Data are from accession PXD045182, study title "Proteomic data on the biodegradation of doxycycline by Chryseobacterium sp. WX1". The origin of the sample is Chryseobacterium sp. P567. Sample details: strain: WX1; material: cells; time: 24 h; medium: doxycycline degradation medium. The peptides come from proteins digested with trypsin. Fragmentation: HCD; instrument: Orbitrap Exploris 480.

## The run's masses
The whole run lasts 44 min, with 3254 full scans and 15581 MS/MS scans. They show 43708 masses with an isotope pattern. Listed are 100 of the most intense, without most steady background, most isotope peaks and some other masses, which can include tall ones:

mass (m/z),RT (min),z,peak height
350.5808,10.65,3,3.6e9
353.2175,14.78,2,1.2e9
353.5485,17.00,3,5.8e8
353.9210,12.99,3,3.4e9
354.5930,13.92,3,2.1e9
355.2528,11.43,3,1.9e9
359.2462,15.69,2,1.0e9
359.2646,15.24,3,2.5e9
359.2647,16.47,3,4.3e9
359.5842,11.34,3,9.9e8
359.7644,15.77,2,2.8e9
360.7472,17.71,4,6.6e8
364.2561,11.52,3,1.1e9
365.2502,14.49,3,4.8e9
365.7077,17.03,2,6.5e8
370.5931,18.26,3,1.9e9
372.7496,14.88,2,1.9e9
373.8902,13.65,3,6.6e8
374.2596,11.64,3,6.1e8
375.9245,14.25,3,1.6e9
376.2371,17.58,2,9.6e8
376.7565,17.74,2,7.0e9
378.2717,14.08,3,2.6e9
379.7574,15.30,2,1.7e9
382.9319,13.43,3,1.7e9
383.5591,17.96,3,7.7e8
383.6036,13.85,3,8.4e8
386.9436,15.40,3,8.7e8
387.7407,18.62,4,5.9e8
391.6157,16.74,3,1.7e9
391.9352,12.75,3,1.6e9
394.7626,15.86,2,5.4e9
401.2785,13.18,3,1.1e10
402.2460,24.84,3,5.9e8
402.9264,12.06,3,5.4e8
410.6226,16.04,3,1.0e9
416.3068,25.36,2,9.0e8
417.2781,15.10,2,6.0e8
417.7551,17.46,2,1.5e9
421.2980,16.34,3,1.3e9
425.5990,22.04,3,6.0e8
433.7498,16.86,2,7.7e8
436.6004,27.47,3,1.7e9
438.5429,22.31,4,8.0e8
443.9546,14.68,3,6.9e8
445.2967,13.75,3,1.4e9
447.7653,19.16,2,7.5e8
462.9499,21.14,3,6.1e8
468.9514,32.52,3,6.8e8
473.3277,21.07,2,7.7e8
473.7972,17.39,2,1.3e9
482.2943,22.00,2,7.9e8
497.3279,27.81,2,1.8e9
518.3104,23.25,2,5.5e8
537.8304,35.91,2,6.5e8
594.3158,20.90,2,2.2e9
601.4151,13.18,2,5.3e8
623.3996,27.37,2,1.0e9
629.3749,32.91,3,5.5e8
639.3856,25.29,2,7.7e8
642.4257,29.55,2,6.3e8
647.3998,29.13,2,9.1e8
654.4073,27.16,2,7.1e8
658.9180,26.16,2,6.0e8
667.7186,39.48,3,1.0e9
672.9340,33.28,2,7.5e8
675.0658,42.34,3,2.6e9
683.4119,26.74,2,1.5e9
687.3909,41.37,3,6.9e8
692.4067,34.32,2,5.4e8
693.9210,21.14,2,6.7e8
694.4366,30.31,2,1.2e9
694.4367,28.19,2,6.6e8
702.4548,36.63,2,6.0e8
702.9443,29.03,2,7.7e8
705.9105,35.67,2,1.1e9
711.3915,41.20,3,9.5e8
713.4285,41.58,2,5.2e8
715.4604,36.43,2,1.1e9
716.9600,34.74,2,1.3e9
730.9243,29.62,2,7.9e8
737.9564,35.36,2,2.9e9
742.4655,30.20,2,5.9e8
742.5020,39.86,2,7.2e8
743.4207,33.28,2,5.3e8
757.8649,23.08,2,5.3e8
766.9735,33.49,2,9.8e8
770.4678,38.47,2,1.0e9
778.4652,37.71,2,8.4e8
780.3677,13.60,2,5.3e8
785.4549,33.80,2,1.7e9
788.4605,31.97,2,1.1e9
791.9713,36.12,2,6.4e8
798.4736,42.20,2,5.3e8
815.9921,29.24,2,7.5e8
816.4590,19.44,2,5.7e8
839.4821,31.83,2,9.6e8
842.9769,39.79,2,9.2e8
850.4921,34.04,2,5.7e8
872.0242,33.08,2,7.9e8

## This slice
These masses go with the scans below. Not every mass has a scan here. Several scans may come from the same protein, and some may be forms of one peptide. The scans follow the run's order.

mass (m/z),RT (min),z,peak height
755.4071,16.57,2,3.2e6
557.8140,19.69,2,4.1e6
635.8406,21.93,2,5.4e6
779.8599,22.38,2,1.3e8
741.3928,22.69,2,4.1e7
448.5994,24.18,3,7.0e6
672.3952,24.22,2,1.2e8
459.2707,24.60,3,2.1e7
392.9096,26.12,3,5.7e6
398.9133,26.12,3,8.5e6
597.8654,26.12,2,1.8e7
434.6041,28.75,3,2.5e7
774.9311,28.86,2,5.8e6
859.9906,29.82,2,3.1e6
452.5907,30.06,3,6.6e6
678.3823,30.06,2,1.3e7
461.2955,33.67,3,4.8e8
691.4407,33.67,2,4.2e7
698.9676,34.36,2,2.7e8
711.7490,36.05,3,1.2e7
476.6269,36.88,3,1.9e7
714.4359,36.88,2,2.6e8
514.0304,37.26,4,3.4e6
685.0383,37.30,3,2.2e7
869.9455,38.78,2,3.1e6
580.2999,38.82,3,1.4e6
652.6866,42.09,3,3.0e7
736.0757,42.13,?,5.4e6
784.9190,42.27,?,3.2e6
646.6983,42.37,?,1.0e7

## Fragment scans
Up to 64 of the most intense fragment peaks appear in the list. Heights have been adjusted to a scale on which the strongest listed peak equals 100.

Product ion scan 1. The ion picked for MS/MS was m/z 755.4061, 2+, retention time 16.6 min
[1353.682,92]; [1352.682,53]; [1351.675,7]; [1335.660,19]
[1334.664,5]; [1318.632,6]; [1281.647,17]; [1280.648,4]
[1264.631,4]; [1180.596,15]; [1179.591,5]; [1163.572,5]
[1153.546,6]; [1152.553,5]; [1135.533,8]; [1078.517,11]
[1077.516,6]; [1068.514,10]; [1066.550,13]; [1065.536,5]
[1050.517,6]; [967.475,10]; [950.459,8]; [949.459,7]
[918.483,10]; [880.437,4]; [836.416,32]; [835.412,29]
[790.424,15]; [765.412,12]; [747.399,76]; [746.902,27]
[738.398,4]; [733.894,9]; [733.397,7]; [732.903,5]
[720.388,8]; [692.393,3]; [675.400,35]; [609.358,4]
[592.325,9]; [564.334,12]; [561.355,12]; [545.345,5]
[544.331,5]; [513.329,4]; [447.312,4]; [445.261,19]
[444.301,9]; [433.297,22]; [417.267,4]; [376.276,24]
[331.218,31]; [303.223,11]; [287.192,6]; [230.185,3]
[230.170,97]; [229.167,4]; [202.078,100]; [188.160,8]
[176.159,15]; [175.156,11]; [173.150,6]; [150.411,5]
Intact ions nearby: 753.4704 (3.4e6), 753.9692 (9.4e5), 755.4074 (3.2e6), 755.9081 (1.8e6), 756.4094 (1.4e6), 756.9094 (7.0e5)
Interpreted peaks:
y1 +K(tmt): 376.276
y2 +G: 433.297
y3 +Q: 561.355
y4 +N: 675.400
y5 +D: 790.424
y6 +Q: 918.483
y8 +NF: 1179.591
b1 +(tmt)-T: 331.218
b2 +N: 445.261
b3 +F: 592.325
b4 +Q: 720.388
b5 +D: 835.412
b6 +N: 949.459
b7 +Q: 1077.516
y3-NH3: 544.331
a1: 303.223
a2: 417.267
a3: 564.334
a4: 692.393
tag ion: 230.170
b6 isotope: 950.459
Suggested sequence: (tmt)-TNFQDNQGK(tmt)
Estimated confidence: 99%
Alternatives: none
From: Uncharacterized protein (EU348_05820, A0A411DK37, Chryseobacterium indologenes)

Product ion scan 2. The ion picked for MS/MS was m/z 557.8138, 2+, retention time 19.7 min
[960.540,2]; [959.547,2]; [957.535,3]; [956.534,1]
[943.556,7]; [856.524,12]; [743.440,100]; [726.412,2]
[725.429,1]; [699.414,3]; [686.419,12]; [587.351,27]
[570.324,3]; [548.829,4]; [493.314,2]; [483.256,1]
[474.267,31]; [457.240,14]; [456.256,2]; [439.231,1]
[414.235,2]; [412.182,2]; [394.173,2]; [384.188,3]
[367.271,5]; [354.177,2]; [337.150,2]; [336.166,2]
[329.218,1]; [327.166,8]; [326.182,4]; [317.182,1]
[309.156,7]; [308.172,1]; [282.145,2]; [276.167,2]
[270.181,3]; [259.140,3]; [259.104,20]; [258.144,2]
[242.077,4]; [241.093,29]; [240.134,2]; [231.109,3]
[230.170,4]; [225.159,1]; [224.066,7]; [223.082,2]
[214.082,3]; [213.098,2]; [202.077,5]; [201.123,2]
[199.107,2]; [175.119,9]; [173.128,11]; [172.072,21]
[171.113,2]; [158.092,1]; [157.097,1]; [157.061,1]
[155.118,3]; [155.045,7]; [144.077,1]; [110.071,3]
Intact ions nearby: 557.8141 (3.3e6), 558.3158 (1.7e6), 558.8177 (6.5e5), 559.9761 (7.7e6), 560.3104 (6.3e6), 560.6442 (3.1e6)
Interpreted peaks:
y1 +R: 175.119
y2 +T: 276.167
y4 +PT: 474.267
y5 +L: 587.351
y6 +V: 686.419
y7 +G: 743.440
y8 +I: 856.524
y9 +S: 943.556
b2 +GN: 172.072
b3 +S: 259.104
y1-NH3: 158.092
y2-NH3: 259.140
y4-H2O: 456.256
y4-NH3: 457.240
y5-NH3: 570.324
y7-H2O: 725.429
y7-NH3: 726.412
b2-NH3: 155.045
b3-H2O: 241.093
b3-NH3: 242.077
b4-H2O: 354.177
b5-NH3: 412.182
a2: 144.077
a3: 231.109
GV internal: 157.097
IG internal: 171.113
SI-CO internal: 173.128
PT internal: 199.107
SI internal: 201.123
SIG-H2O internal: 240.134
SIG internal: 258.144
IGV internal: 270.181
Suggested sequence: GNSIGVLPTTR
Estimated confidence: 99%
Alternatives: none
From: SusC/RagA family TonB-linked outer membrane protein (AOB46_06790, A0A0N0IX52, Chryseobacterium indologenes)

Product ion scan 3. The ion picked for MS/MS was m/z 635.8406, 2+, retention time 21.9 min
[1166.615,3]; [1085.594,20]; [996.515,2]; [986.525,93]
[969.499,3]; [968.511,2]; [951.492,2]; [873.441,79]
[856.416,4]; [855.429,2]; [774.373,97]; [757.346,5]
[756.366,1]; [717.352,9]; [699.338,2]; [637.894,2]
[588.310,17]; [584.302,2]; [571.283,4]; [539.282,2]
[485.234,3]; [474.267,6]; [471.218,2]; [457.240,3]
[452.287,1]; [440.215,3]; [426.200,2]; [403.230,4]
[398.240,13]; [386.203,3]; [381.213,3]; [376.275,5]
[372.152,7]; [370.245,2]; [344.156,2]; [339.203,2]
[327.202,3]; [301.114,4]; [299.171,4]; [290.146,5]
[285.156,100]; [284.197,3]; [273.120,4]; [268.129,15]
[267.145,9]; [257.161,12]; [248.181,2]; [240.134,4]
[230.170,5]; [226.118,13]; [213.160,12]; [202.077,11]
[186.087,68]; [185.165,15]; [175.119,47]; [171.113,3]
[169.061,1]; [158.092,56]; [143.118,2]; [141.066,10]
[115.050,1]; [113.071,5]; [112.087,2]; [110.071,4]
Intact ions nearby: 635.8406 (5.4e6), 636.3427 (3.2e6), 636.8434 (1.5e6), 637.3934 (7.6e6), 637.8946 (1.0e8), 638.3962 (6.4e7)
Interpreted peaks:
y1 +R: 175.119
y2 +D: 290.146
y3 +L: 403.230
y4 +A: 474.267
y5 +N: 588.310
y6 +E: 717.352
y7 +G: 774.373
y8 +V: 873.441
y9 +L: 986.525
y10 +V: 1085.594
b2 +NA: 186.087
b3 +V: 285.156
b4 +L: 398.240
y2-NH3: 273.120
y3-NH3: 386.203
y4-NH3: 457.240
y5-NH3: 571.283
y6-H2O: 699.338
y7-H2O: 756.366
y7-NH3: 757.346
y8-H2O: 855.429
y8-NH3: 856.416
y9-H2O: 968.511
y9-NH3: 969.499
b2-NH3: 169.061
b3-H2O: 267.145
b3-NH3: 268.129
b4-NH3: 381.213
a2: 158.092
a3: 257.161
a4: 370.245
AV-CO internal: 143.118
AV internal: 171.113
VL-CO internal: 185.165
VL internal: 213.160
AVL internal: 284.197
NAL internal: 299.171
GEN internal: 301.114
GENA internal: 372.152
immonium R-NH3: 112.087
Suggested sequence: NAVLVGENALDR
Estimated confidence: 99%
Alternatives: none
From: 4-hydroxyproline epimerase (EU348_07835, A0A411DLF8, Chryseobacterium indologenes)

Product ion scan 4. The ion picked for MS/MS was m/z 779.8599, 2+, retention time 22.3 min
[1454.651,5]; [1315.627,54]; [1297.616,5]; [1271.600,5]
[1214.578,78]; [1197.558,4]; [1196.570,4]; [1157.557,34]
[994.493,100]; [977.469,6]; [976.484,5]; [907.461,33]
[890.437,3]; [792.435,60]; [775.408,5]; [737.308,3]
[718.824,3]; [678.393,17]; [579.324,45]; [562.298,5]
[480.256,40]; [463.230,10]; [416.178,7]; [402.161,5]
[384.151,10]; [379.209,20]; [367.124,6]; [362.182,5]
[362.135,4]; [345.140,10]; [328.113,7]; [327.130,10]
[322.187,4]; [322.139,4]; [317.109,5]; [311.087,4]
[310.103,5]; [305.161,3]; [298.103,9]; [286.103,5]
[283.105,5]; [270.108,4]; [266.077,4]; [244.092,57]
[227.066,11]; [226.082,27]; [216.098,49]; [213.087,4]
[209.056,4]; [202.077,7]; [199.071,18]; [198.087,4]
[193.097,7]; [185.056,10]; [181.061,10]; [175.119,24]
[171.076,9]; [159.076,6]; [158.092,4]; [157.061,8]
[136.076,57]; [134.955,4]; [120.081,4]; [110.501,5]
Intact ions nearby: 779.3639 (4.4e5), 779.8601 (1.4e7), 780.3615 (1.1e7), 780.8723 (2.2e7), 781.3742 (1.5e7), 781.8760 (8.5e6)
Interpreted peaks:
y1 +R: 175.119
y2 +F: 322.187
y3 +G: 379.209
y6 +IVS: 678.393
y7 +N: 792.435
y8 +D: 907.461
y9 +S: 994.493
y10 +Y: 1157.557
y11 +G: 1214.578
y12 +T: 1315.627
b2 +NE: 244.092
b3 +T: 345.140
b4 +G: 402.161
y1-NH3: 158.092
y2-NH3: 305.161
y3-NH3: 362.182
y7-NH3: 775.408
y8-NH3: 890.437
y9-H2O: 976.484
y9-NH3: 977.469
y11-H2O: 1196.570
y11-NH3: 1197.558
y12-H2O: 1297.616
b2-H2O: 226.082
b2-NH3: 227.066
b3-H2O: 327.130
b3-NH3: 328.113
b4-H2O: 384.151
a2: 216.098
TG internal: 159.076
SDN internal: 317.109
TGY internal: 322.139
immonium F: 120.081
immonium Y: 136.076
Suggested sequence: NETGYSDNIVSGFR
Estimated confidence: 80%
Alternatives: NETGYSDNVISGFR (confidence 20%)
From: SusC/RagA family TonB-linked outer membrane protein (AOB46_06790, A0A0N0IX52, Chryseobacterium indologenes), if the peptide is right

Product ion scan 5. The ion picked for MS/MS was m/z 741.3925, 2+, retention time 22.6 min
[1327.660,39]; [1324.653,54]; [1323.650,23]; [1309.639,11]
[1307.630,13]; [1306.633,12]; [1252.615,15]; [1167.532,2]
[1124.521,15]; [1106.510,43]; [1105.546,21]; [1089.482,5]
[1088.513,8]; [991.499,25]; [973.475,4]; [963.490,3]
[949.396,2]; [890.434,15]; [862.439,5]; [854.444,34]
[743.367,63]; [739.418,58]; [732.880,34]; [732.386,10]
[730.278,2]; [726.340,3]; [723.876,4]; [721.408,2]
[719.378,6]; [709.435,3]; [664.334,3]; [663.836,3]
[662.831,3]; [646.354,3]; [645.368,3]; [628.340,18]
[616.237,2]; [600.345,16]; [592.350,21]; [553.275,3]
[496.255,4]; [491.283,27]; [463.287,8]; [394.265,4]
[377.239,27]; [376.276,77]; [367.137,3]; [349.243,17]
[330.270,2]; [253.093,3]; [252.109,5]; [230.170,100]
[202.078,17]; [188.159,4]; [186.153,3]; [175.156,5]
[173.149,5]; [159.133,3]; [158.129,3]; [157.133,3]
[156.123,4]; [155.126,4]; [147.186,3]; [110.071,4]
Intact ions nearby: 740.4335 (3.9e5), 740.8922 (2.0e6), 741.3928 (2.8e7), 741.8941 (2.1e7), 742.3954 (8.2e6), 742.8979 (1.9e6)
Interpreted peaks:
y1 +K(tmt): 376.276
y3 +TD: 592.350
y4 +F: 739.418
y5 +D: 854.444
y7 +NH: 1105.546
y7^2: 553.275
b1 +(tmt)-F: 377.239
b2 +N: 491.283
b3 +H: 628.340
b4 +D: 743.367
b5 +F: 890.434
b7 +TD: 1106.510
y4-H2O: 721.408
b4-NH3: 726.340
b6-H2O: 973.475
b7-NH3: 1089.482
a1: 349.243
a2: 463.287
a3: 600.345
a5: 862.439
parent-H2O^2: 732.386
parent-NH3^2: 732.880
NH internal: 252.109
HD internal: 253.093
NHD internal: 367.137
immonium H: 110.071
tag ion: 230.170
Suggested sequence: (tmt)-FNHDFTDK(tmt)
Estimated confidence: 99%
Alternatives: none
From: SusC/RagA family TonB-linked outer membrane protein (AOB46_06790, A0A0N0IX52, Chryseobacterium indologenes)

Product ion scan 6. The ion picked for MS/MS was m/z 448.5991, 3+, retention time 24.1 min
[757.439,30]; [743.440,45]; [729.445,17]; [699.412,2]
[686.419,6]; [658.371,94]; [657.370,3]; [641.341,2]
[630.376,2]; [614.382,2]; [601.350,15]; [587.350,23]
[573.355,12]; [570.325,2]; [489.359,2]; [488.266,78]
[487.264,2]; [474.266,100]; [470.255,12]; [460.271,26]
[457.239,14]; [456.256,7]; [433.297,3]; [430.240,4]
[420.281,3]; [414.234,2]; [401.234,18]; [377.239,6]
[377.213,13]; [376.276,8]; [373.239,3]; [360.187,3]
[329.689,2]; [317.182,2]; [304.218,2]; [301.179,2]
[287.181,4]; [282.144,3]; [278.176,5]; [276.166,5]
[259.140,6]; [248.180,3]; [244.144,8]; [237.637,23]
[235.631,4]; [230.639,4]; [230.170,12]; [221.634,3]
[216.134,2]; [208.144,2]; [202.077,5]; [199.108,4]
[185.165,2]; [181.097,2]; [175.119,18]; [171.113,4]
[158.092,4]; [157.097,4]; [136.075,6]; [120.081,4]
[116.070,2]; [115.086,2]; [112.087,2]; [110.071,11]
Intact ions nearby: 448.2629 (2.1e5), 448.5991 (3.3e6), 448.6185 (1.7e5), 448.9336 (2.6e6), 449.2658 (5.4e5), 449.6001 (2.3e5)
Compared with scan 2, this peptide measures about 229.16 Da heavier. Recurring here: that scan's y1, y2, y4, y5, y6 and y7. Moved by the same mass: scan 2's b2 to 401.234, b3 to 488.266.
Interpreted peaks:
y1 +R: 175.119
y2 +T: 276.166
y3 +T: 377.213
y4 +P: 474.266
y4^2: 237.637
y5 +L: 587.350
y6 +V: 686.419
y7 +G: 743.440
b2 +(tmt)-GN: 401.234
b3 +S: 488.266
b4 +I: 601.350
b5 +G: 658.371
b6 +V: 757.439
y1-NH3: 158.092
y2-NH3: 259.140
y3-NH3: 360.187
y4-H2O: 456.256
y4-NH3: 457.239
y5-NH3: 570.325
b3-H2O: 470.255
b5-NH3: 641.341
a2: 373.239
a3: 460.271
a4: 573.355
a5: 630.376
a6: 729.445
GV internal: 157.097
IG internal: 171.113
PT-H2O internal: 181.097
PT internal: 199.108
immonium R-NH3: 112.087
tag ion: 230.170
Suggested sequence: (tmt)-GNSIGVLPTTR
Estimated confidence: 99%
Alternatives: none
From: SusC/RagA family TonB-linked outer membrane protein (AOB46_06790, A0A0N0IX52, Chryseobacterium indologenes)

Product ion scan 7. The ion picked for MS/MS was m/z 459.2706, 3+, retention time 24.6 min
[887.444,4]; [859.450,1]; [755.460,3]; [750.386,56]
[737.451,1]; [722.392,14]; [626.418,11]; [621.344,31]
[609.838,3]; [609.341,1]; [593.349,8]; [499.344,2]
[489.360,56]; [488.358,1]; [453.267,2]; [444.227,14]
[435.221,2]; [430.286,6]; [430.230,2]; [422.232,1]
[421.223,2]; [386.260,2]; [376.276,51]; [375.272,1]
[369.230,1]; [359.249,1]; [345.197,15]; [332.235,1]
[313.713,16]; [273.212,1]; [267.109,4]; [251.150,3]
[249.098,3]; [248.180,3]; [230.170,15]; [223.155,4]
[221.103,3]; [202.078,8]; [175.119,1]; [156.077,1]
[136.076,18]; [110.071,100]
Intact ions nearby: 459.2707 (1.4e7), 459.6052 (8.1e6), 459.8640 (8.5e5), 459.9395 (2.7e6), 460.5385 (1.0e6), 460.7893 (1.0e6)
Interpreted peaks:
y1 +K(tmt): 376.276
y2 +L: 489.360
y3 +H: 626.418
y3^2: 313.713
y4 +E: 755.460
b1 +(tmt)-D: 345.197
b3 +LY: 621.344
b4 +E: 750.386
b5 +H: 887.444
b5^2: 444.227
y1-NH3: 359.249
y4-H2O: 737.451
y4-H2O^2: 369.230
b5-H2O^2: 435.221
a2: 430.286
a3: 593.349
a4: 722.392
a5: 859.450
parent-H2O^3: 453.267
HL-CO internal: 223.155
EH-H2O internal: 249.098
HL internal: 251.150
EH internal: 267.109
immonium H: 110.071
immonium Y: 136.076
tag ion: 230.170
Suggested sequence: (tmt)-DLYEHLK(tmt)
Estimated confidence: 50%
Alternatives: (tmt)-DYIEHIK(tmt) (confidence 45%)
From: Ribonuclease E/G (EU348_11650, A0A411DN56, Chryseobacterium indologenes), if the peptide is right

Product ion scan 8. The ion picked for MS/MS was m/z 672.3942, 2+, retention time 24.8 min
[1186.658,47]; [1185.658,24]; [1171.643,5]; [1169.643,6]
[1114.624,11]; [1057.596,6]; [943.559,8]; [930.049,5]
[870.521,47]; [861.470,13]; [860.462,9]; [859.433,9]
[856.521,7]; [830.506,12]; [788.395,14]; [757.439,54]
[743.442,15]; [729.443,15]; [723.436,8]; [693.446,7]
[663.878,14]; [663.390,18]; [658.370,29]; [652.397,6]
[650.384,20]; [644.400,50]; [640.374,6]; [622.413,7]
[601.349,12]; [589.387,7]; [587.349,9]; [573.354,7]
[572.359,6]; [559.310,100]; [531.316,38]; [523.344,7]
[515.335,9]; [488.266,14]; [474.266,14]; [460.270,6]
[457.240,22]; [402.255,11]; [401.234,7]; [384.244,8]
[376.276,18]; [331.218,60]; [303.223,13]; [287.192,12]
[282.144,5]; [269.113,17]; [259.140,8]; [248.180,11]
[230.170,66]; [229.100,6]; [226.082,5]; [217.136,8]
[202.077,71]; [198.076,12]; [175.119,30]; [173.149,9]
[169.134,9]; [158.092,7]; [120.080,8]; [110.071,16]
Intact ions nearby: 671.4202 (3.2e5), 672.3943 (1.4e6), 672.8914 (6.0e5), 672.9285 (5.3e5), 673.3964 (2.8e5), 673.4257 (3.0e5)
The same neutral mass as scan 6, at another charge. Recurring here: that scan's b3, b4, b5, b6, y1, y4, y5 and y7.
Interpreted peaks:
y1 +R: 175.119
y4 +PTT: 474.266
y5 +L: 587.349
y7 +GV: 743.442
y8 +I: 856.521
y9 +S: 943.559
y10 +N: 1057.596
b1 +(tmt)-G: 287.192
b2 +N: 401.234
b3 +S: 488.266
b4 +I: 601.349
b5 +G: 658.370
b6 +V: 757.439
b7 +L: 870.521
y1-NH3: 158.092
y2-NH3: 259.140
y4-NH3: 457.240
a3: 460.270
a4: 573.354
a6: 729.443
parent-H2O^2: 663.390
parent-NH3^2: 663.878
tag ion: 230.170
Suggested sequence: (tmt)-GNSIGVLPTTR
Estimated confidence: 99%
Alternatives: none
From: SusC/RagA family TonB-linked outer membrane protein (AOB46_06790, A0A0N0IX52, Chryseobacterium indologenes)

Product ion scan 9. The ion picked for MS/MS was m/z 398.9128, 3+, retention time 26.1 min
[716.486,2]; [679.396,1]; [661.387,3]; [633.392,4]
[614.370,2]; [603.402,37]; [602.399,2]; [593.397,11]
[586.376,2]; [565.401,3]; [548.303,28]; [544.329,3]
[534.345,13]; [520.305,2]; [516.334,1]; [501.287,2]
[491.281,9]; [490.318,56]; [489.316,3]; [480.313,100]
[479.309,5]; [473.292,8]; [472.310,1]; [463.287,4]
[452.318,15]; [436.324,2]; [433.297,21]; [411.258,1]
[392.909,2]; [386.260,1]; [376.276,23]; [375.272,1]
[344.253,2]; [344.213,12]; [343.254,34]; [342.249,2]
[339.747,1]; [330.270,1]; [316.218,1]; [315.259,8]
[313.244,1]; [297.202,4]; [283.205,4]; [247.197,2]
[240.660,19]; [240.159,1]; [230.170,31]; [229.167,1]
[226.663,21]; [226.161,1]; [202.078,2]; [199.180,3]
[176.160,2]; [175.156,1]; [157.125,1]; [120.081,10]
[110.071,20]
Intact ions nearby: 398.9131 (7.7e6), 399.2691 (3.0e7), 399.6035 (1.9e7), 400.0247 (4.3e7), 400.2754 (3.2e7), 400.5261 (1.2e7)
Interpreted peaks:
y1 +K(tmt): 376.276
y2 +G: 433.297
y3 +T: 534.345
b1 +(tmt)-N: 344.213
b2 +F: 491.281
b3 +G: 548.303
b4 +I: 661.387
y3-H2O: 516.334
a1: 316.218
a2: 463.287
a3: 520.305
a4: 633.392
parent-H2O^3: 392.909
immonium F: 120.081
tag ion: 230.170
Suggested sequence: (tmt)-NFGITGK(tmt)
Estimated confidence: 99%
Alternatives: none
From: SusC/RagA family TonB-linked outer membrane protein (AOB46_06790, A0A0N0IX52, Chryseobacterium indologenes)

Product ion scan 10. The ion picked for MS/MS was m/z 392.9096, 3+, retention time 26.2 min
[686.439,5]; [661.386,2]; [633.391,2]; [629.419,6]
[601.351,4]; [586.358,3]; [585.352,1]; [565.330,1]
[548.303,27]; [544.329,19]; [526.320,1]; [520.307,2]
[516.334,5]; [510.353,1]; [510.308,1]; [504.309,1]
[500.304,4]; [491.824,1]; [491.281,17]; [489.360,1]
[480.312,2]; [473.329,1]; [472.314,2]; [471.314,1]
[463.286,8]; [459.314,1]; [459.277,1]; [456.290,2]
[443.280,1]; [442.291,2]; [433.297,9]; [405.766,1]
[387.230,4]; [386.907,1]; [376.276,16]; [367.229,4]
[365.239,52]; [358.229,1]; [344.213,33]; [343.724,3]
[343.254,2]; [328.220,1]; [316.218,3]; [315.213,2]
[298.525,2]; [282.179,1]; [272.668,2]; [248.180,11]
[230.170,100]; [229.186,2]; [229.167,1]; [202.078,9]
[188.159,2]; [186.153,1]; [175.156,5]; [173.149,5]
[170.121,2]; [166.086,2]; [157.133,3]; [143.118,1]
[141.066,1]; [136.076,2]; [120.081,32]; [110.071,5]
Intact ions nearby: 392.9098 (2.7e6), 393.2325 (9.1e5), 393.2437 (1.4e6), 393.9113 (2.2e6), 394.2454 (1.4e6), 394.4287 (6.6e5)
Compared with scan 9, the neutral mass is about 18.01 Da lighter. Recurring here: scan 9's b1, b2, b3, b4, y1 and y2. Moved by the same mass: scan 9's y3 to 516.334.
Interpreted peaks:
y1 +K(tmt): 376.276
y2 +G: 433.297
y3 +T(-h2o): 516.334
y4 +I: 629.419
y4^2: 315.213
y5 +G: 686.439
y5^2: 343.724
b1 +(tmt)-N: 344.213
b2 +F: 491.281
b3 +G: 548.303
b4 +I: 661.386
a1: 316.218
a2: 463.286
a3: 520.307
a4: 633.391
parent-H2O^3: 386.907
parent-NH3^3: 387.230
immonium F: 120.081
tag ion: 230.170
Suggested sequence: (tmt)-NFGIT(-h2o)GK(tmt)
Estimated confidence: 90%
Alternatives: none
From: SusC/RagA family TonB-linked outer membrane protein (AOB46_06790, A0A0N0IX52, Chryseobacterium indologenes)

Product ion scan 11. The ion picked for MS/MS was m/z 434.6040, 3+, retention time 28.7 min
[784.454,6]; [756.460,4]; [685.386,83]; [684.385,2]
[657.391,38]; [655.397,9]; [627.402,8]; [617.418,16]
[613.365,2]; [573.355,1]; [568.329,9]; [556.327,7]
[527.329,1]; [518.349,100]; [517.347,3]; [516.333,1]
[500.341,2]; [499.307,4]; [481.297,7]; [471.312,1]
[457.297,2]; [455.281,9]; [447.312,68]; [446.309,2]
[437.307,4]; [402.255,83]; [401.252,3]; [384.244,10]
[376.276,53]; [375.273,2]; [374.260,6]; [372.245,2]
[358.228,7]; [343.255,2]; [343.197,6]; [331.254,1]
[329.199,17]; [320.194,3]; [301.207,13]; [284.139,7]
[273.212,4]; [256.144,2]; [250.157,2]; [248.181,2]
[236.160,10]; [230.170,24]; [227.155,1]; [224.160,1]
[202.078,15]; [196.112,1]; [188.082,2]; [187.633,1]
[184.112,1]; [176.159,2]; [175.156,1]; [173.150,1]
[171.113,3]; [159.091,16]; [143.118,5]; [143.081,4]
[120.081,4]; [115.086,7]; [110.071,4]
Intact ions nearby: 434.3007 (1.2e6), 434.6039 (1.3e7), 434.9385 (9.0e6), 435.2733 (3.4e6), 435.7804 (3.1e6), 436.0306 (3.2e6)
Interpreted peaks:
y1 +K(tmt): 376.276
y2 +A: 447.312
y2^2: 224.160
y3 +A: 518.349
y4 +V: 617.418
b1 +(tmt)-A: 301.207
b2 +T: 402.255
b3 +P: 499.307
b4 +W: 685.386
b5 +V: 784.454
y3-H2O: 500.341
b2-H2O: 384.244
b3-H2O: 481.297
a1: 273.212
a2: 374.260
a3: 471.312
a4: 657.391
a5: 756.460
AA-CO internal: 115.086
AA internal: 143.081
VA-CO internal: 143.118
VA internal: 171.113
PW-CO internal: 256.144
PW internal: 284.139
immonium W: 159.091
tag ion: 230.170
Suggested sequence: (tmt)-ATPWVAAK(tmt)
Estimated confidence: 99%
Alternatives: none
From: SusC/RagA family TonB-linked outer membrane protein (AOB46_06790, A0A0N0IX52, Chryseobacterium indologenes)

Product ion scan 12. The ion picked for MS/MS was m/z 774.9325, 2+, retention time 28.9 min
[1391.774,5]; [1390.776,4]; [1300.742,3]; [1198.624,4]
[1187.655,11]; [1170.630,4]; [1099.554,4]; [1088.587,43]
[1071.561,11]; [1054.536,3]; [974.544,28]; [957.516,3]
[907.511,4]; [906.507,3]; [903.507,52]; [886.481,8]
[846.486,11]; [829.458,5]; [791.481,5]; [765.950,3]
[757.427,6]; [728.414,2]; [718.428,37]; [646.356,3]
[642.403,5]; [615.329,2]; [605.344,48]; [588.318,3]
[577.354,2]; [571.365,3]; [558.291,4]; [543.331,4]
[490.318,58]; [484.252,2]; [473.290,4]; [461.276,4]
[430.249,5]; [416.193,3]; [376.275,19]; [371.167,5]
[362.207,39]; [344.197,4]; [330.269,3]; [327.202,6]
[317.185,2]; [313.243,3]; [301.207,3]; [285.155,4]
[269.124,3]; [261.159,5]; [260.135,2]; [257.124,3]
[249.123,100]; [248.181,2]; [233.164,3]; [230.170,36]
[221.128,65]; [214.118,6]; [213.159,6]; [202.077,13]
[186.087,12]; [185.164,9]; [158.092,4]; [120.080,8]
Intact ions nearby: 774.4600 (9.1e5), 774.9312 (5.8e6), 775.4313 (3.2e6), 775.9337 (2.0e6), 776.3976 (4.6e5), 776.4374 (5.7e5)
Interpreted peaks:
y1 +K(tmt): 376.275
y2 +N: 490.318
y3 +D: 605.344
y4 +I: 718.428
y5 +Q: 846.486
y6 +G: 903.507
y7 +A: 974.544
y8 +N: 1088.587
y9 +V: 1187.655
y10 +L: 1300.742
b2 +TF: 249.123
b3 +L: 362.207
b4 +V: 461.276
b6 +NA: 646.356
y2-NH3: 473.290
y3-NH3: 588.318
y5-NH3: 829.458
y6-NH3: 886.481
y7-NH3: 957.516
y8-NH3: 1071.561
y9-NH3: 1170.630
b3-H2O: 344.197
b5-NH3: 558.291
a2: 221.128
NA-CO internal: 158.092
LV-CO internal: 185.164
NA internal: 186.087
LV internal: 213.159
VN internal: 214.118
FL-CO internal: 233.164
AGQ internal: 257.124
FL internal: 261.159
VNA internal: 285.155
LVN internal: 327.202
NAGQ internal: 371.167
immonium F: 120.080
tag ion: 230.170
Suggested sequence: TFLVNAGQIDNK(tmt)
Estimated confidence: 99%
Alternatives: none
From: SusC/RagA family TonB-linked outer membrane protein (AOB46_06790, A0A0N0IX52, Chryseobacterium indologenes)

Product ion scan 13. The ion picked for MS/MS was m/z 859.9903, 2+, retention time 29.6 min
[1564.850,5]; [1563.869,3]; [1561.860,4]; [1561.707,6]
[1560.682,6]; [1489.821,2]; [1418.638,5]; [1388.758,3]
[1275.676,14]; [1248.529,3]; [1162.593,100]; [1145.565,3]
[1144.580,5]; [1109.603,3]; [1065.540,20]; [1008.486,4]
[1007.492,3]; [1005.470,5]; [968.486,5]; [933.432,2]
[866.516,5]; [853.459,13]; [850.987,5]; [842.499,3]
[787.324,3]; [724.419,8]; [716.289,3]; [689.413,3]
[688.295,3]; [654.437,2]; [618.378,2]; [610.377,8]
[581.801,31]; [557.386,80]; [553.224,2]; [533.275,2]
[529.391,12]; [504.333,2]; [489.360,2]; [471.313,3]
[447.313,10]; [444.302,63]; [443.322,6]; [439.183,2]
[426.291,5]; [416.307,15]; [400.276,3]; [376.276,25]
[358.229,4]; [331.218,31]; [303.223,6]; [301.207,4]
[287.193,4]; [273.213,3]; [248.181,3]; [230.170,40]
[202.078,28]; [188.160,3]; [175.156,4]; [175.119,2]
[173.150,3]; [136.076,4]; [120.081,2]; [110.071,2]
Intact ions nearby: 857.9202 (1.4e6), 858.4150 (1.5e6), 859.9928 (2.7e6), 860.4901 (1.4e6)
Interpreted peaks:
y1 +K(tmt): 376.276
y2 +A: 447.313
y3 +Y: 610.377
y4 +N: 724.419
y5 +E: 853.459
y6 +D: 968.486
y7 +P: 1065.540
y7^2: 533.275
y8 +P: 1162.593
y8^2: 581.801
y9 +L: 1275.676
y10 +I: 1388.758
b1 +(tmt)-T: 331.218
b2 +I: 444.302
b3 +L: 557.386
b4 +P: 654.437
b6 +PD: 866.516
b8 +EN: 1109.603
y8-H2O: 1144.580
y8-NH3: 1145.565
b2-H2O: 426.291
a1: 303.223
a2: 416.307
a3: 529.391
parent-H2O^2: 850.987
PPDE internal: 439.183
PPDEN internal: 553.224
PPDENY internal: 716.289
immonium Y: 136.076
tag ion: 230.170
Suggested sequence: (tmt)-TILPPDENYAK(tmt)
Estimated confidence: 99%
Alternatives: none
From: SusC/RagA family TonB-linked outer membrane protein (AOB46_06790, A0A0N0IX52, Chryseobacterium indologenes)

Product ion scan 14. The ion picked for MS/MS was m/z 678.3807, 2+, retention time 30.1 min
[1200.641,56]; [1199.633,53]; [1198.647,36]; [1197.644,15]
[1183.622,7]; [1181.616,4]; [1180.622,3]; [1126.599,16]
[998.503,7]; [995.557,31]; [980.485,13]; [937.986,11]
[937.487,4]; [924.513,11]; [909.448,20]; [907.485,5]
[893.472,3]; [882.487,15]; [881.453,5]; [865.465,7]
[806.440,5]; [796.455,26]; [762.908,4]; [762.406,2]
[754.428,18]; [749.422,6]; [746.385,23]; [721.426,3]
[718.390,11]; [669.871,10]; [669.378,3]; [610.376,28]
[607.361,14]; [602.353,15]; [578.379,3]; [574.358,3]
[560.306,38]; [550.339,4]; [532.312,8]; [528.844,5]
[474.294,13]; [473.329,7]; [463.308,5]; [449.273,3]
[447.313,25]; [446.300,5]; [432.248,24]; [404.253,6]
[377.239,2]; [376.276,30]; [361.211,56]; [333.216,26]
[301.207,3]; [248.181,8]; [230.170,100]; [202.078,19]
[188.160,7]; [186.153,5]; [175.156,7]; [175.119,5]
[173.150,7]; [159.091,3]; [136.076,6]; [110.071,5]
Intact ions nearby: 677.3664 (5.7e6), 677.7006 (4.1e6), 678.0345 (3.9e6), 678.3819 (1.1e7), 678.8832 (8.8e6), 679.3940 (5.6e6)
Interpreted peaks:
y1 +K(tmt): 376.276
y2 +A: 447.313
y3 +Y: 610.376
y4 +W: 796.455
y5 +Q: 924.513
y6 +A: 995.557
b1 +(tmt)-M: 361.211
b2 +A: 432.248
b3 +Q: 560.306
b4 +W: 746.385
b5 +Y: 909.448
b6 +A: 980.485
y5-NH3: 907.485
a1: 333.216
a2: 404.253
a3: 532.312
a4: 718.390
a5: 881.453
parent-H2O^2: 669.378
parent-NH3^2: 669.871
immonium Y: 136.076
immonium W: 159.091
tag ion: 230.170
Suggested sequence: (tmt)-MAQWYAK(tmt)
Estimated confidence: 99%
Alternatives: none
From: a variant or close relative of 4-hydroxyproline epimerase (EU348_07835, A0A411DLF8, Chryseobacterium indologenes)

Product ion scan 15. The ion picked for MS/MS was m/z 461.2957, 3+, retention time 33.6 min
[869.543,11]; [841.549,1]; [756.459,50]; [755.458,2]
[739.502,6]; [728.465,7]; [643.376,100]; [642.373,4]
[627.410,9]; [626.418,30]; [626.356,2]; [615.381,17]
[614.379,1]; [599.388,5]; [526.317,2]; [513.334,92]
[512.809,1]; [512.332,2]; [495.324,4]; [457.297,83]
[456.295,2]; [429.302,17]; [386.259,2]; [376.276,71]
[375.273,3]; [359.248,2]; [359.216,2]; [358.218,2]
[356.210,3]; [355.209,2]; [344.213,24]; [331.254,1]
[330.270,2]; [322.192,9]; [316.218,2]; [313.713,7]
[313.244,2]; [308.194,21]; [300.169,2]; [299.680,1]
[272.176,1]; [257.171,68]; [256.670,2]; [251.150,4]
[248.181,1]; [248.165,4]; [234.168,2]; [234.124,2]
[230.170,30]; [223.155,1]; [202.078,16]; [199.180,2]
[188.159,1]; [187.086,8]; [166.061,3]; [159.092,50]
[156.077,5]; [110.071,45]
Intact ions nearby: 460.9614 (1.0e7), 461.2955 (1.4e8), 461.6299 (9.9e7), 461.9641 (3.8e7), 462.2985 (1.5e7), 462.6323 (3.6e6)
Interpreted peaks:
y1 +K(tmt): 376.276
y2 +H: 513.334
y2^2: 257.171
y3 +I: 626.418
y3^2: 313.713
y4 +I: 739.502
b1 +(tmt)-N: 344.213
b2 +L: 457.297
b3 +W: 643.376
b4 +I: 756.459
b5 +I: 869.543
y1-NH3: 359.248
y2-H2O: 495.324
b3-NH3: 626.356
a1: 316.218
a2: 429.302
a3: 615.381
a4: 728.465
a5: 841.549
IH-CO internal: 223.155
IH internal: 251.150
LW-CO internal: 272.176
LW internal: 300.169
immonium H: 110.071
immonium W: 159.092
tag ion: 230.170
Suggested sequence: (tmt)-NLWIIHK(tmt)
Estimated confidence: 99%
Alternatives: none
From: SusC/RagA family TonB-linked outer membrane protein (AOB46_06790, A0A0N0IX52, Chryseobacterium indologenes)

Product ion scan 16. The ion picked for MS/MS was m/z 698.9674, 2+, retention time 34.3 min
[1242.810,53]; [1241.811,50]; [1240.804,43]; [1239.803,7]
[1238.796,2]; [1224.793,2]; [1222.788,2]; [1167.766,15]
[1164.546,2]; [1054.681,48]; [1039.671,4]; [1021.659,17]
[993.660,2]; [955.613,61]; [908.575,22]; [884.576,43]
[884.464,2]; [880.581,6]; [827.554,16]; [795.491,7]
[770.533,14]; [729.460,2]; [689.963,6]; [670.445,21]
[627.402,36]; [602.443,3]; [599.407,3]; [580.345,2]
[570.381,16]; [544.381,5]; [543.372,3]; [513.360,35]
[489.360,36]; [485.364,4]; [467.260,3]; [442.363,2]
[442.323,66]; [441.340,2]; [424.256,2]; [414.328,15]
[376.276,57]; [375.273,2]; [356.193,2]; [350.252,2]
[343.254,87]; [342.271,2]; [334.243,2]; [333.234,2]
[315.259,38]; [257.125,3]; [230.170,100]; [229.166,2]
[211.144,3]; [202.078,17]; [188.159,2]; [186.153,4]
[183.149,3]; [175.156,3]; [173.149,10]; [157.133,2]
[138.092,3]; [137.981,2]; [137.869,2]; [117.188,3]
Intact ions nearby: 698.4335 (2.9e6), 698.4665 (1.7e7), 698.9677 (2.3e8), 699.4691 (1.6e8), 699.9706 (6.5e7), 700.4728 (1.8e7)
Interpreted peaks:
y1 +K(tmt): 376.276
y2 +L: 489.360
y3 +I: 602.443
y5 +AP: 770.533
y6 +G: 827.554
y7 +G: 884.576
y8 +A: 955.613
y9 +V: 1054.681
b1 +(tmt)-L: 343.254
b2 +V: 442.323
b3 +A: 513.360
b4 +G: 570.381
b5 +G: 627.402
b7 +AP: 795.491
b8 +I: 908.575
b9 +L: 1021.659
a1: 315.259
a2: 414.328
a3: 485.364
a5: 599.407
a8: 880.581
a9: 993.660
parent-H2O^2: 689.963
PI-CO internal: 183.149
PI internal: 211.144
AGGA internal: 257.125
tag ion: 230.170
Suggested sequence: (tmt)-LVAGGAPILK(tmt)
Estimated confidence: 98%
Alternatives: none
From: 4-hydroxyproline epimerase (EU348_07835, A0A411DLF8, Chryseobacterium indologenes)

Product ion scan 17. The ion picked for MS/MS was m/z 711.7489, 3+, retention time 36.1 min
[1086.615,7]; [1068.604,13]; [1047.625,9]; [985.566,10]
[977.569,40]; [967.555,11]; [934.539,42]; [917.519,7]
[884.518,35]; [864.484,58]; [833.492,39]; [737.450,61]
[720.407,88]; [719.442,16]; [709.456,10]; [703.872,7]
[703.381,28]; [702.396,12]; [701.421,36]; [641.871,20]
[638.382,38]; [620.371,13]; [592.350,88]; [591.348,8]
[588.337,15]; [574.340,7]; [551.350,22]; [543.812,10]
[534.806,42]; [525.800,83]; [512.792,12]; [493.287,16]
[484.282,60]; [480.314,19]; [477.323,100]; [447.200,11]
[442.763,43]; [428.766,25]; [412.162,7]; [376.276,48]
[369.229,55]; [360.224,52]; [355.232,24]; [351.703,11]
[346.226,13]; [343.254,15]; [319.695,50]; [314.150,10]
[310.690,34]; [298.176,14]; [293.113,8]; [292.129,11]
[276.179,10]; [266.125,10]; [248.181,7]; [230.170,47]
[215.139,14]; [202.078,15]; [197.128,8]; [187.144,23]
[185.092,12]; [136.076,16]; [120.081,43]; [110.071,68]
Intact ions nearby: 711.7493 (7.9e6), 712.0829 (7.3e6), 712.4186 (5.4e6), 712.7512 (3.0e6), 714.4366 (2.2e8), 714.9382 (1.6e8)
Interpreted peaks:
y1 +K(tmt): 376.276
y2 +T: 477.323
y3 +D: 592.350
y4 +Q: 720.407
y5 +L: 833.492
y6 +T: 934.539
y7 +L: 1047.625
b1 +(tmt)-L: 343.254
b2 +H: 480.314
b3 +A: 551.350
b3^2: 276.179
b4 +S: 638.382
b4^2: 319.695
b5 +V: 737.450
b5^2: 369.229
b6 +F: 884.518
b6^2: 442.763
b7 +T: 985.566
b7^2: 493.287
b8 +T: 1086.615
b8^2: 543.812
y3-H2O: 574.340
y4-H2O: 702.396
y4-NH3: 703.381
y4-H2O^2: 351.703
y6-NH3: 917.519
b4-H2O: 620.371
b4-H2O^2: 310.690
b5-H2O: 719.442
b5-H2O^2: 360.224
b7-H2O: 967.555
b7-H2O^2: 484.282
b8-H2O: 1068.604
b8-H2O^2: 534.806
b9-H2O^2: 591.348
b10-H2O^2: 641.871
a5: 709.456
TL-CO internal: 187.144
TL-H2O internal: 197.128
TL internal: 215.139
immonium H: 110.071
immonium F: 120.081
tag ion: 230.170
Suggested sequence: (tmt)-LHASVFTTLTLQDTK(tmt)
Estimated confidence: 99%
Alternatives: none
From: SusC/RagA family TonB-linked outer membrane protein (AOB46_06790, A0A0N0IX52, Chryseobacterium indologenes)

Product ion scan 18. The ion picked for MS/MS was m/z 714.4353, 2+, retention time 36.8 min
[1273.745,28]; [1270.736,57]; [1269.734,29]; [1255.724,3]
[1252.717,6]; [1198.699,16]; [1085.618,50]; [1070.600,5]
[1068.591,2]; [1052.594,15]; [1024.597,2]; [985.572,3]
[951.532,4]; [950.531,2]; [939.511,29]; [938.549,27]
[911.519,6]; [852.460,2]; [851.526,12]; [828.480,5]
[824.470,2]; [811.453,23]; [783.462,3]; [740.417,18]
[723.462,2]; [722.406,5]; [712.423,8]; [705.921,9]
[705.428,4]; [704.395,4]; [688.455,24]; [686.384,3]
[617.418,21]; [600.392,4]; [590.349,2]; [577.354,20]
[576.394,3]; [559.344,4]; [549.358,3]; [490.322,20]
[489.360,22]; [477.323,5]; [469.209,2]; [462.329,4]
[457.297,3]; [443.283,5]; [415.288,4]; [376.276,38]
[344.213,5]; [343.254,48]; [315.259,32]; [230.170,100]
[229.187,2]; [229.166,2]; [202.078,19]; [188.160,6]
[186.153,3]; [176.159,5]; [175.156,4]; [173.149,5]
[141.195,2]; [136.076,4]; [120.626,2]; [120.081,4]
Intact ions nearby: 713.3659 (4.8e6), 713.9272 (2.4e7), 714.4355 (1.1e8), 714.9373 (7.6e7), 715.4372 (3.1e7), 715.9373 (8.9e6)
Interpreted peaks:
y1 +K(tmt): 376.276
y2 +L: 489.360
y3 +Q: 617.418
y4 +A: 688.455
y5 +Y: 851.526
y6 +S: 938.549
y7 +F: 1085.618
b1 +(tmt)-I: 343.254
b2 +F: 490.322
b3 +S: 577.354
b4 +Y: 740.417
b5 +A: 811.453
b6 +Q: 939.511
b7 +L: 1052.594
y3-NH3: 600.392
y7-NH3: 1068.591
b3-H2O: 559.344
b4-H2O: 722.406
a1: 315.259
a2: 462.329
a3: 549.358
a4: 712.423
a5: 783.462
a6: 911.519
a7: 1024.597
parent-H2O^2: 705.428
parent-NH3^2: 705.921
FSYA internal: 469.209
immonium F: 120.081
immonium Y: 136.076
tag ion: 230.170
Suggested sequence: (tmt)-IFSYAQLK(tmt)
Estimated confidence: 99%
Alternatives: none
From: SusC/RagA family TonB-linked outer membrane protein (AOB46_06790, A0A0N0IX52, Chryseobacterium indologenes)

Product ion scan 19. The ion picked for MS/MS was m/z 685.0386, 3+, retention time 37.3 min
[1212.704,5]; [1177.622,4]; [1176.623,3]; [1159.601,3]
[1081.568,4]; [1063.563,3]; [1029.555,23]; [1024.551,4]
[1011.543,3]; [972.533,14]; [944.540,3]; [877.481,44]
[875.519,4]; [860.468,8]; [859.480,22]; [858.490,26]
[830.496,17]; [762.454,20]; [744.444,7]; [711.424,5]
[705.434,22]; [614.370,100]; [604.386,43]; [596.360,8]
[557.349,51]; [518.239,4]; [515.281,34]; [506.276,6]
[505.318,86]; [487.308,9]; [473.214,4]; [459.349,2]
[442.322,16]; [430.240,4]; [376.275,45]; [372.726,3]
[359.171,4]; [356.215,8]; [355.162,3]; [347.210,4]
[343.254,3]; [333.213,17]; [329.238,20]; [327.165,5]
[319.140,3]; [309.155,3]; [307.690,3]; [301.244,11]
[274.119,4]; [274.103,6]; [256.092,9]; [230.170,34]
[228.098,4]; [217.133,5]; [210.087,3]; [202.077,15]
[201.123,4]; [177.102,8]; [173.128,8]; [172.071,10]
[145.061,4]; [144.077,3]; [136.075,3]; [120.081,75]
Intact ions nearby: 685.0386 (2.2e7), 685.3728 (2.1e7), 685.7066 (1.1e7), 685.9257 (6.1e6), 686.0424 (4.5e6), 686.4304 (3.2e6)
Interpreted peaks:
y1 +K(tmt): 376.275
y2 +E: 505.318
y3 +V: 604.386
y4 +T: 705.434
y5 +G: 762.454
y6 +N(deam): 877.481
y7 +F: 1024.551
y8 +G: 1081.568
b1 +(tmt)-V: 329.238
b2 +I: 442.322
b3 +D: 557.349
b4 +G: 614.370
b5 +P: 711.424
b6 +F: 858.490
b7 +N: 972.533
b8 +G: 1029.555
b9 +F: 1176.623
y2-H2O: 487.308
y5-H2O: 744.444
y5-H2O^2: 372.726
y6-H2O^2: 430.240
y8-H2O: 1063.563
b4-H2O: 596.360
b8-H2O: 1011.543
b9-NH3: 1159.601
a1: 301.244
a6: 830.496
a7: 944.540
NG-CO internal: 144.077
NG internal: 172.071
TV-CO internal: 173.128
TV internal: 201.123
N(deam)GT-H2O internal: 256.092
N(deam)GT internal: 274.103
FNG internal: 319.140
PFN internal: 359.171
immonium F: 120.081
tag ion: 230.170
b9 isotope: 1177.622
Suggested sequence: (tmt)-VIDGPFNGFN(deam)GTVEK(tmt)
Estimated confidence: 99%
Alternatives: none
From: Transcription termination/antitermination protein NusG (nusG, A0A0N0ZW52, Chryseobacterium indologenes)

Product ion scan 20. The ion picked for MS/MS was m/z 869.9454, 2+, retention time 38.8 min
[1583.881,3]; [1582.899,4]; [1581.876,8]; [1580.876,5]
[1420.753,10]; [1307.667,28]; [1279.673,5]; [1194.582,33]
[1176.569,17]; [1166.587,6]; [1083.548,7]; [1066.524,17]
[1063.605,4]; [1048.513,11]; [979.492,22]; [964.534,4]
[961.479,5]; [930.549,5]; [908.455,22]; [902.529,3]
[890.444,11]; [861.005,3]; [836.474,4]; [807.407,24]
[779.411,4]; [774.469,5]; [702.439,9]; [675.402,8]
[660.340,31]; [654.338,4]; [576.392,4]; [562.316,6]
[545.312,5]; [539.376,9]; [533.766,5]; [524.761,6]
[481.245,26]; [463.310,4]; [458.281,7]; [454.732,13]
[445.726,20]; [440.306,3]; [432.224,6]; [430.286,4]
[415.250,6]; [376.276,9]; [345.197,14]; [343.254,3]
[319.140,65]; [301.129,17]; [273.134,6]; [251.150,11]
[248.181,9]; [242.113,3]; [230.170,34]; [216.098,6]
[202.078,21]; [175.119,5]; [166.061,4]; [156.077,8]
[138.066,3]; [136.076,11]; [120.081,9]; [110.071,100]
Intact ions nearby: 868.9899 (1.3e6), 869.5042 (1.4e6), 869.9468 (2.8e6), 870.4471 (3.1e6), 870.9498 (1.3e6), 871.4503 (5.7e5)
Interpreted peaks:
y2 +HY: 319.140
y3 +I: 432.224
b1 +(tmt)-D: 345.197
b2 +I: 458.281
b3 +S: 545.312
b4 +D: 660.340
b5 +F: 807.407
b6 +T: 908.455
b7 +A: 979.492
b8 +S: 1066.524
b9 +Q: 1194.582
b10 +L: 1307.667
b11 +I: 1420.753
b12^2 +H: 779.411
y2-H2O: 301.129
b6-H2O: 890.444
b7-H2O: 961.479
b8-H2O: 1048.513
b9-H2O: 1176.569
a2: 430.286
a9: 1166.587
a10: 1279.673
SQ internal: 216.098
IH internal: 251.150
immonium H: 110.071
immonium F: 120.081
immonium Y: 136.076
tag ion: 230.170
Suggested sequence: (tmt)-DISDFTASQLIHY
Estimated confidence: 99%
Alternatives: none
From: 4-hydroxyproline epimerase (EU348_07835, A0A411DLF8, Chryseobacterium indologenes)

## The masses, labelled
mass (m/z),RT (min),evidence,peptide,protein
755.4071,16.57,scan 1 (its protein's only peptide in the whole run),(tmt)-TNFQDNQGK(tmt),Uncharacterized protein (A0A411DK37) (rests on one peptide)
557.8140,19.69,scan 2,GNSIGVLPTTR,SusC/RagA family TonB-linked outer membrane protein (A0A0N0IX52)
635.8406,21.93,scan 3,NAVLVGENALDR,4-hydroxyproline epimerase (A0A411DLF8)
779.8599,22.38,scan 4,NETGYSDNIVSGFR (uncertain),"SusC/RagA family TonB-linked outer membrane protein (A0A0N0IX52), if the peptide is right"
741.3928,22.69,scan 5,(tmt)-FNHDFTDK(tmt),SusC/RagA family TonB-linked outer membrane protein (A0A0N0IX52)
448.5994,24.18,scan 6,(tmt)-GNSIGVLPTTR,SusC/RagA family TonB-linked outer membrane protein (A0A0N0IX52)
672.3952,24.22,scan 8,(tmt)-GNSIGVLPTTR,SusC/RagA family TonB-linked outer membrane protein (A0A0N0IX52)
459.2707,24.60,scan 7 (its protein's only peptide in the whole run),(tmt)-DLYEHLK(tmt) (uncertain),"Ribonuclease E/G (A0A411DN56), if the peptide is right (rests on one peptide)"
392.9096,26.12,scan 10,(tmt)-NFGIT(-h2o)GK(tmt),SusC/RagA family TonB-linked outer membrane protein (A0A0N0IX52)
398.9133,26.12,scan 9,(tmt)-NFGITGK(tmt),SusC/RagA family TonB-linked outer membrane protein (A0A0N0IX52)
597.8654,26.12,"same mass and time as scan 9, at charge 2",(tmt)-NFGITGK(tmt),SusC/RagA family TonB-linked outer membrane protein (A0A0N0IX52)
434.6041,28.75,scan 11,(tmt)-ATPWVAAK(tmt),SusC/RagA family TonB-linked outer membrane protein (A0A0N0IX52)
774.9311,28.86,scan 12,TFLVNAGQIDNK(tmt),SusC/RagA family TonB-linked outer membrane protein (A0A0N0IX52)
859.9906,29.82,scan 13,(tmt)-TILPPDENYAK(tmt),SusC/RagA family TonB-linked outer membrane protein (A0A0N0IX52)
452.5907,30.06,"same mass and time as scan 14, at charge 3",(tmt)-MAQWYAK(tmt),a variant or close relative of 4-hydroxyproline epimerase (A0A411DLF8)
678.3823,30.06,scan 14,(tmt)-MAQWYAK(tmt),a variant or close relative of 4-hydroxyproline epimerase (A0A411DLF8)
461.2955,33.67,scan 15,(tmt)-NLWIIHK(tmt),SusC/RagA family TonB-linked outer membrane protein (A0A0N0IX52)
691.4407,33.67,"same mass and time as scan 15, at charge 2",(tmt)-NLWIIHK(tmt),SusC/RagA family TonB-linked outer membrane protein (A0A0N0IX52)
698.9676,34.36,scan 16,(tmt)-LVAGGAPILK(tmt),4-hydroxyproline epimerase (A0A411DLF8)
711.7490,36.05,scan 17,(tmt)-LHASVFTTLTLQDTK(tmt),SusC/RagA family TonB-linked outer membrane protein (A0A0N0IX52)
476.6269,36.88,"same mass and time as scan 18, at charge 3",(tmt)-IFSYAQLK(tmt),SusC/RagA family TonB-linked outer membrane protein (A0A0N0IX52)
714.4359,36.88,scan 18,(tmt)-IFSYAQLK(tmt),SusC/RagA family TonB-linked outer membrane protein (A0A0N0IX52)
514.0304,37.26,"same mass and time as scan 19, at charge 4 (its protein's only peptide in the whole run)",(tmt)-VIDGPFNGFN(deam)GTVEK(tmt),nusG (rests on one peptide)
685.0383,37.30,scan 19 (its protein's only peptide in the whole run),(tmt)-VIDGPFNGFN(deam)GTVEK(tmt),nusG (rests on one peptide)
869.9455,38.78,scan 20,(tmt)-DISDFTASQLIHY,4-hydroxyproline epimerase (A0A411DLF8)
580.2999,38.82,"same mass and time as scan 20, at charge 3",(tmt)-DISDFTASQLIHY,4-hydroxyproline epimerase (A0A411DLF8)
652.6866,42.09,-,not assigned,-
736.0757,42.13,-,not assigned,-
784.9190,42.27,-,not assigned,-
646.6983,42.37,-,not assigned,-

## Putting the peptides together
- Scans 2, 5, 6, 8, 9, 10, 11, 12, 13, 15, 17 and 18: 9 peptides of SusC/RagA family TonB-linked outer membrane protein (AOB46_06790, A0A0N0IX52, Chryseobacterium indologenes). These scans cover residues 262-269, 324-346, 418-425, 431-437, 537-547, 699-710, 937-943 and 962-972 of its 982 residues. Scan 4 may belong here too.
- Scans 3, 14, 16 and 20: 4 peptides of 4-hydroxyproline epimerase (EU348_07835, A0A411DLF8, Chryseobacterium indologenes) or of its close relatives.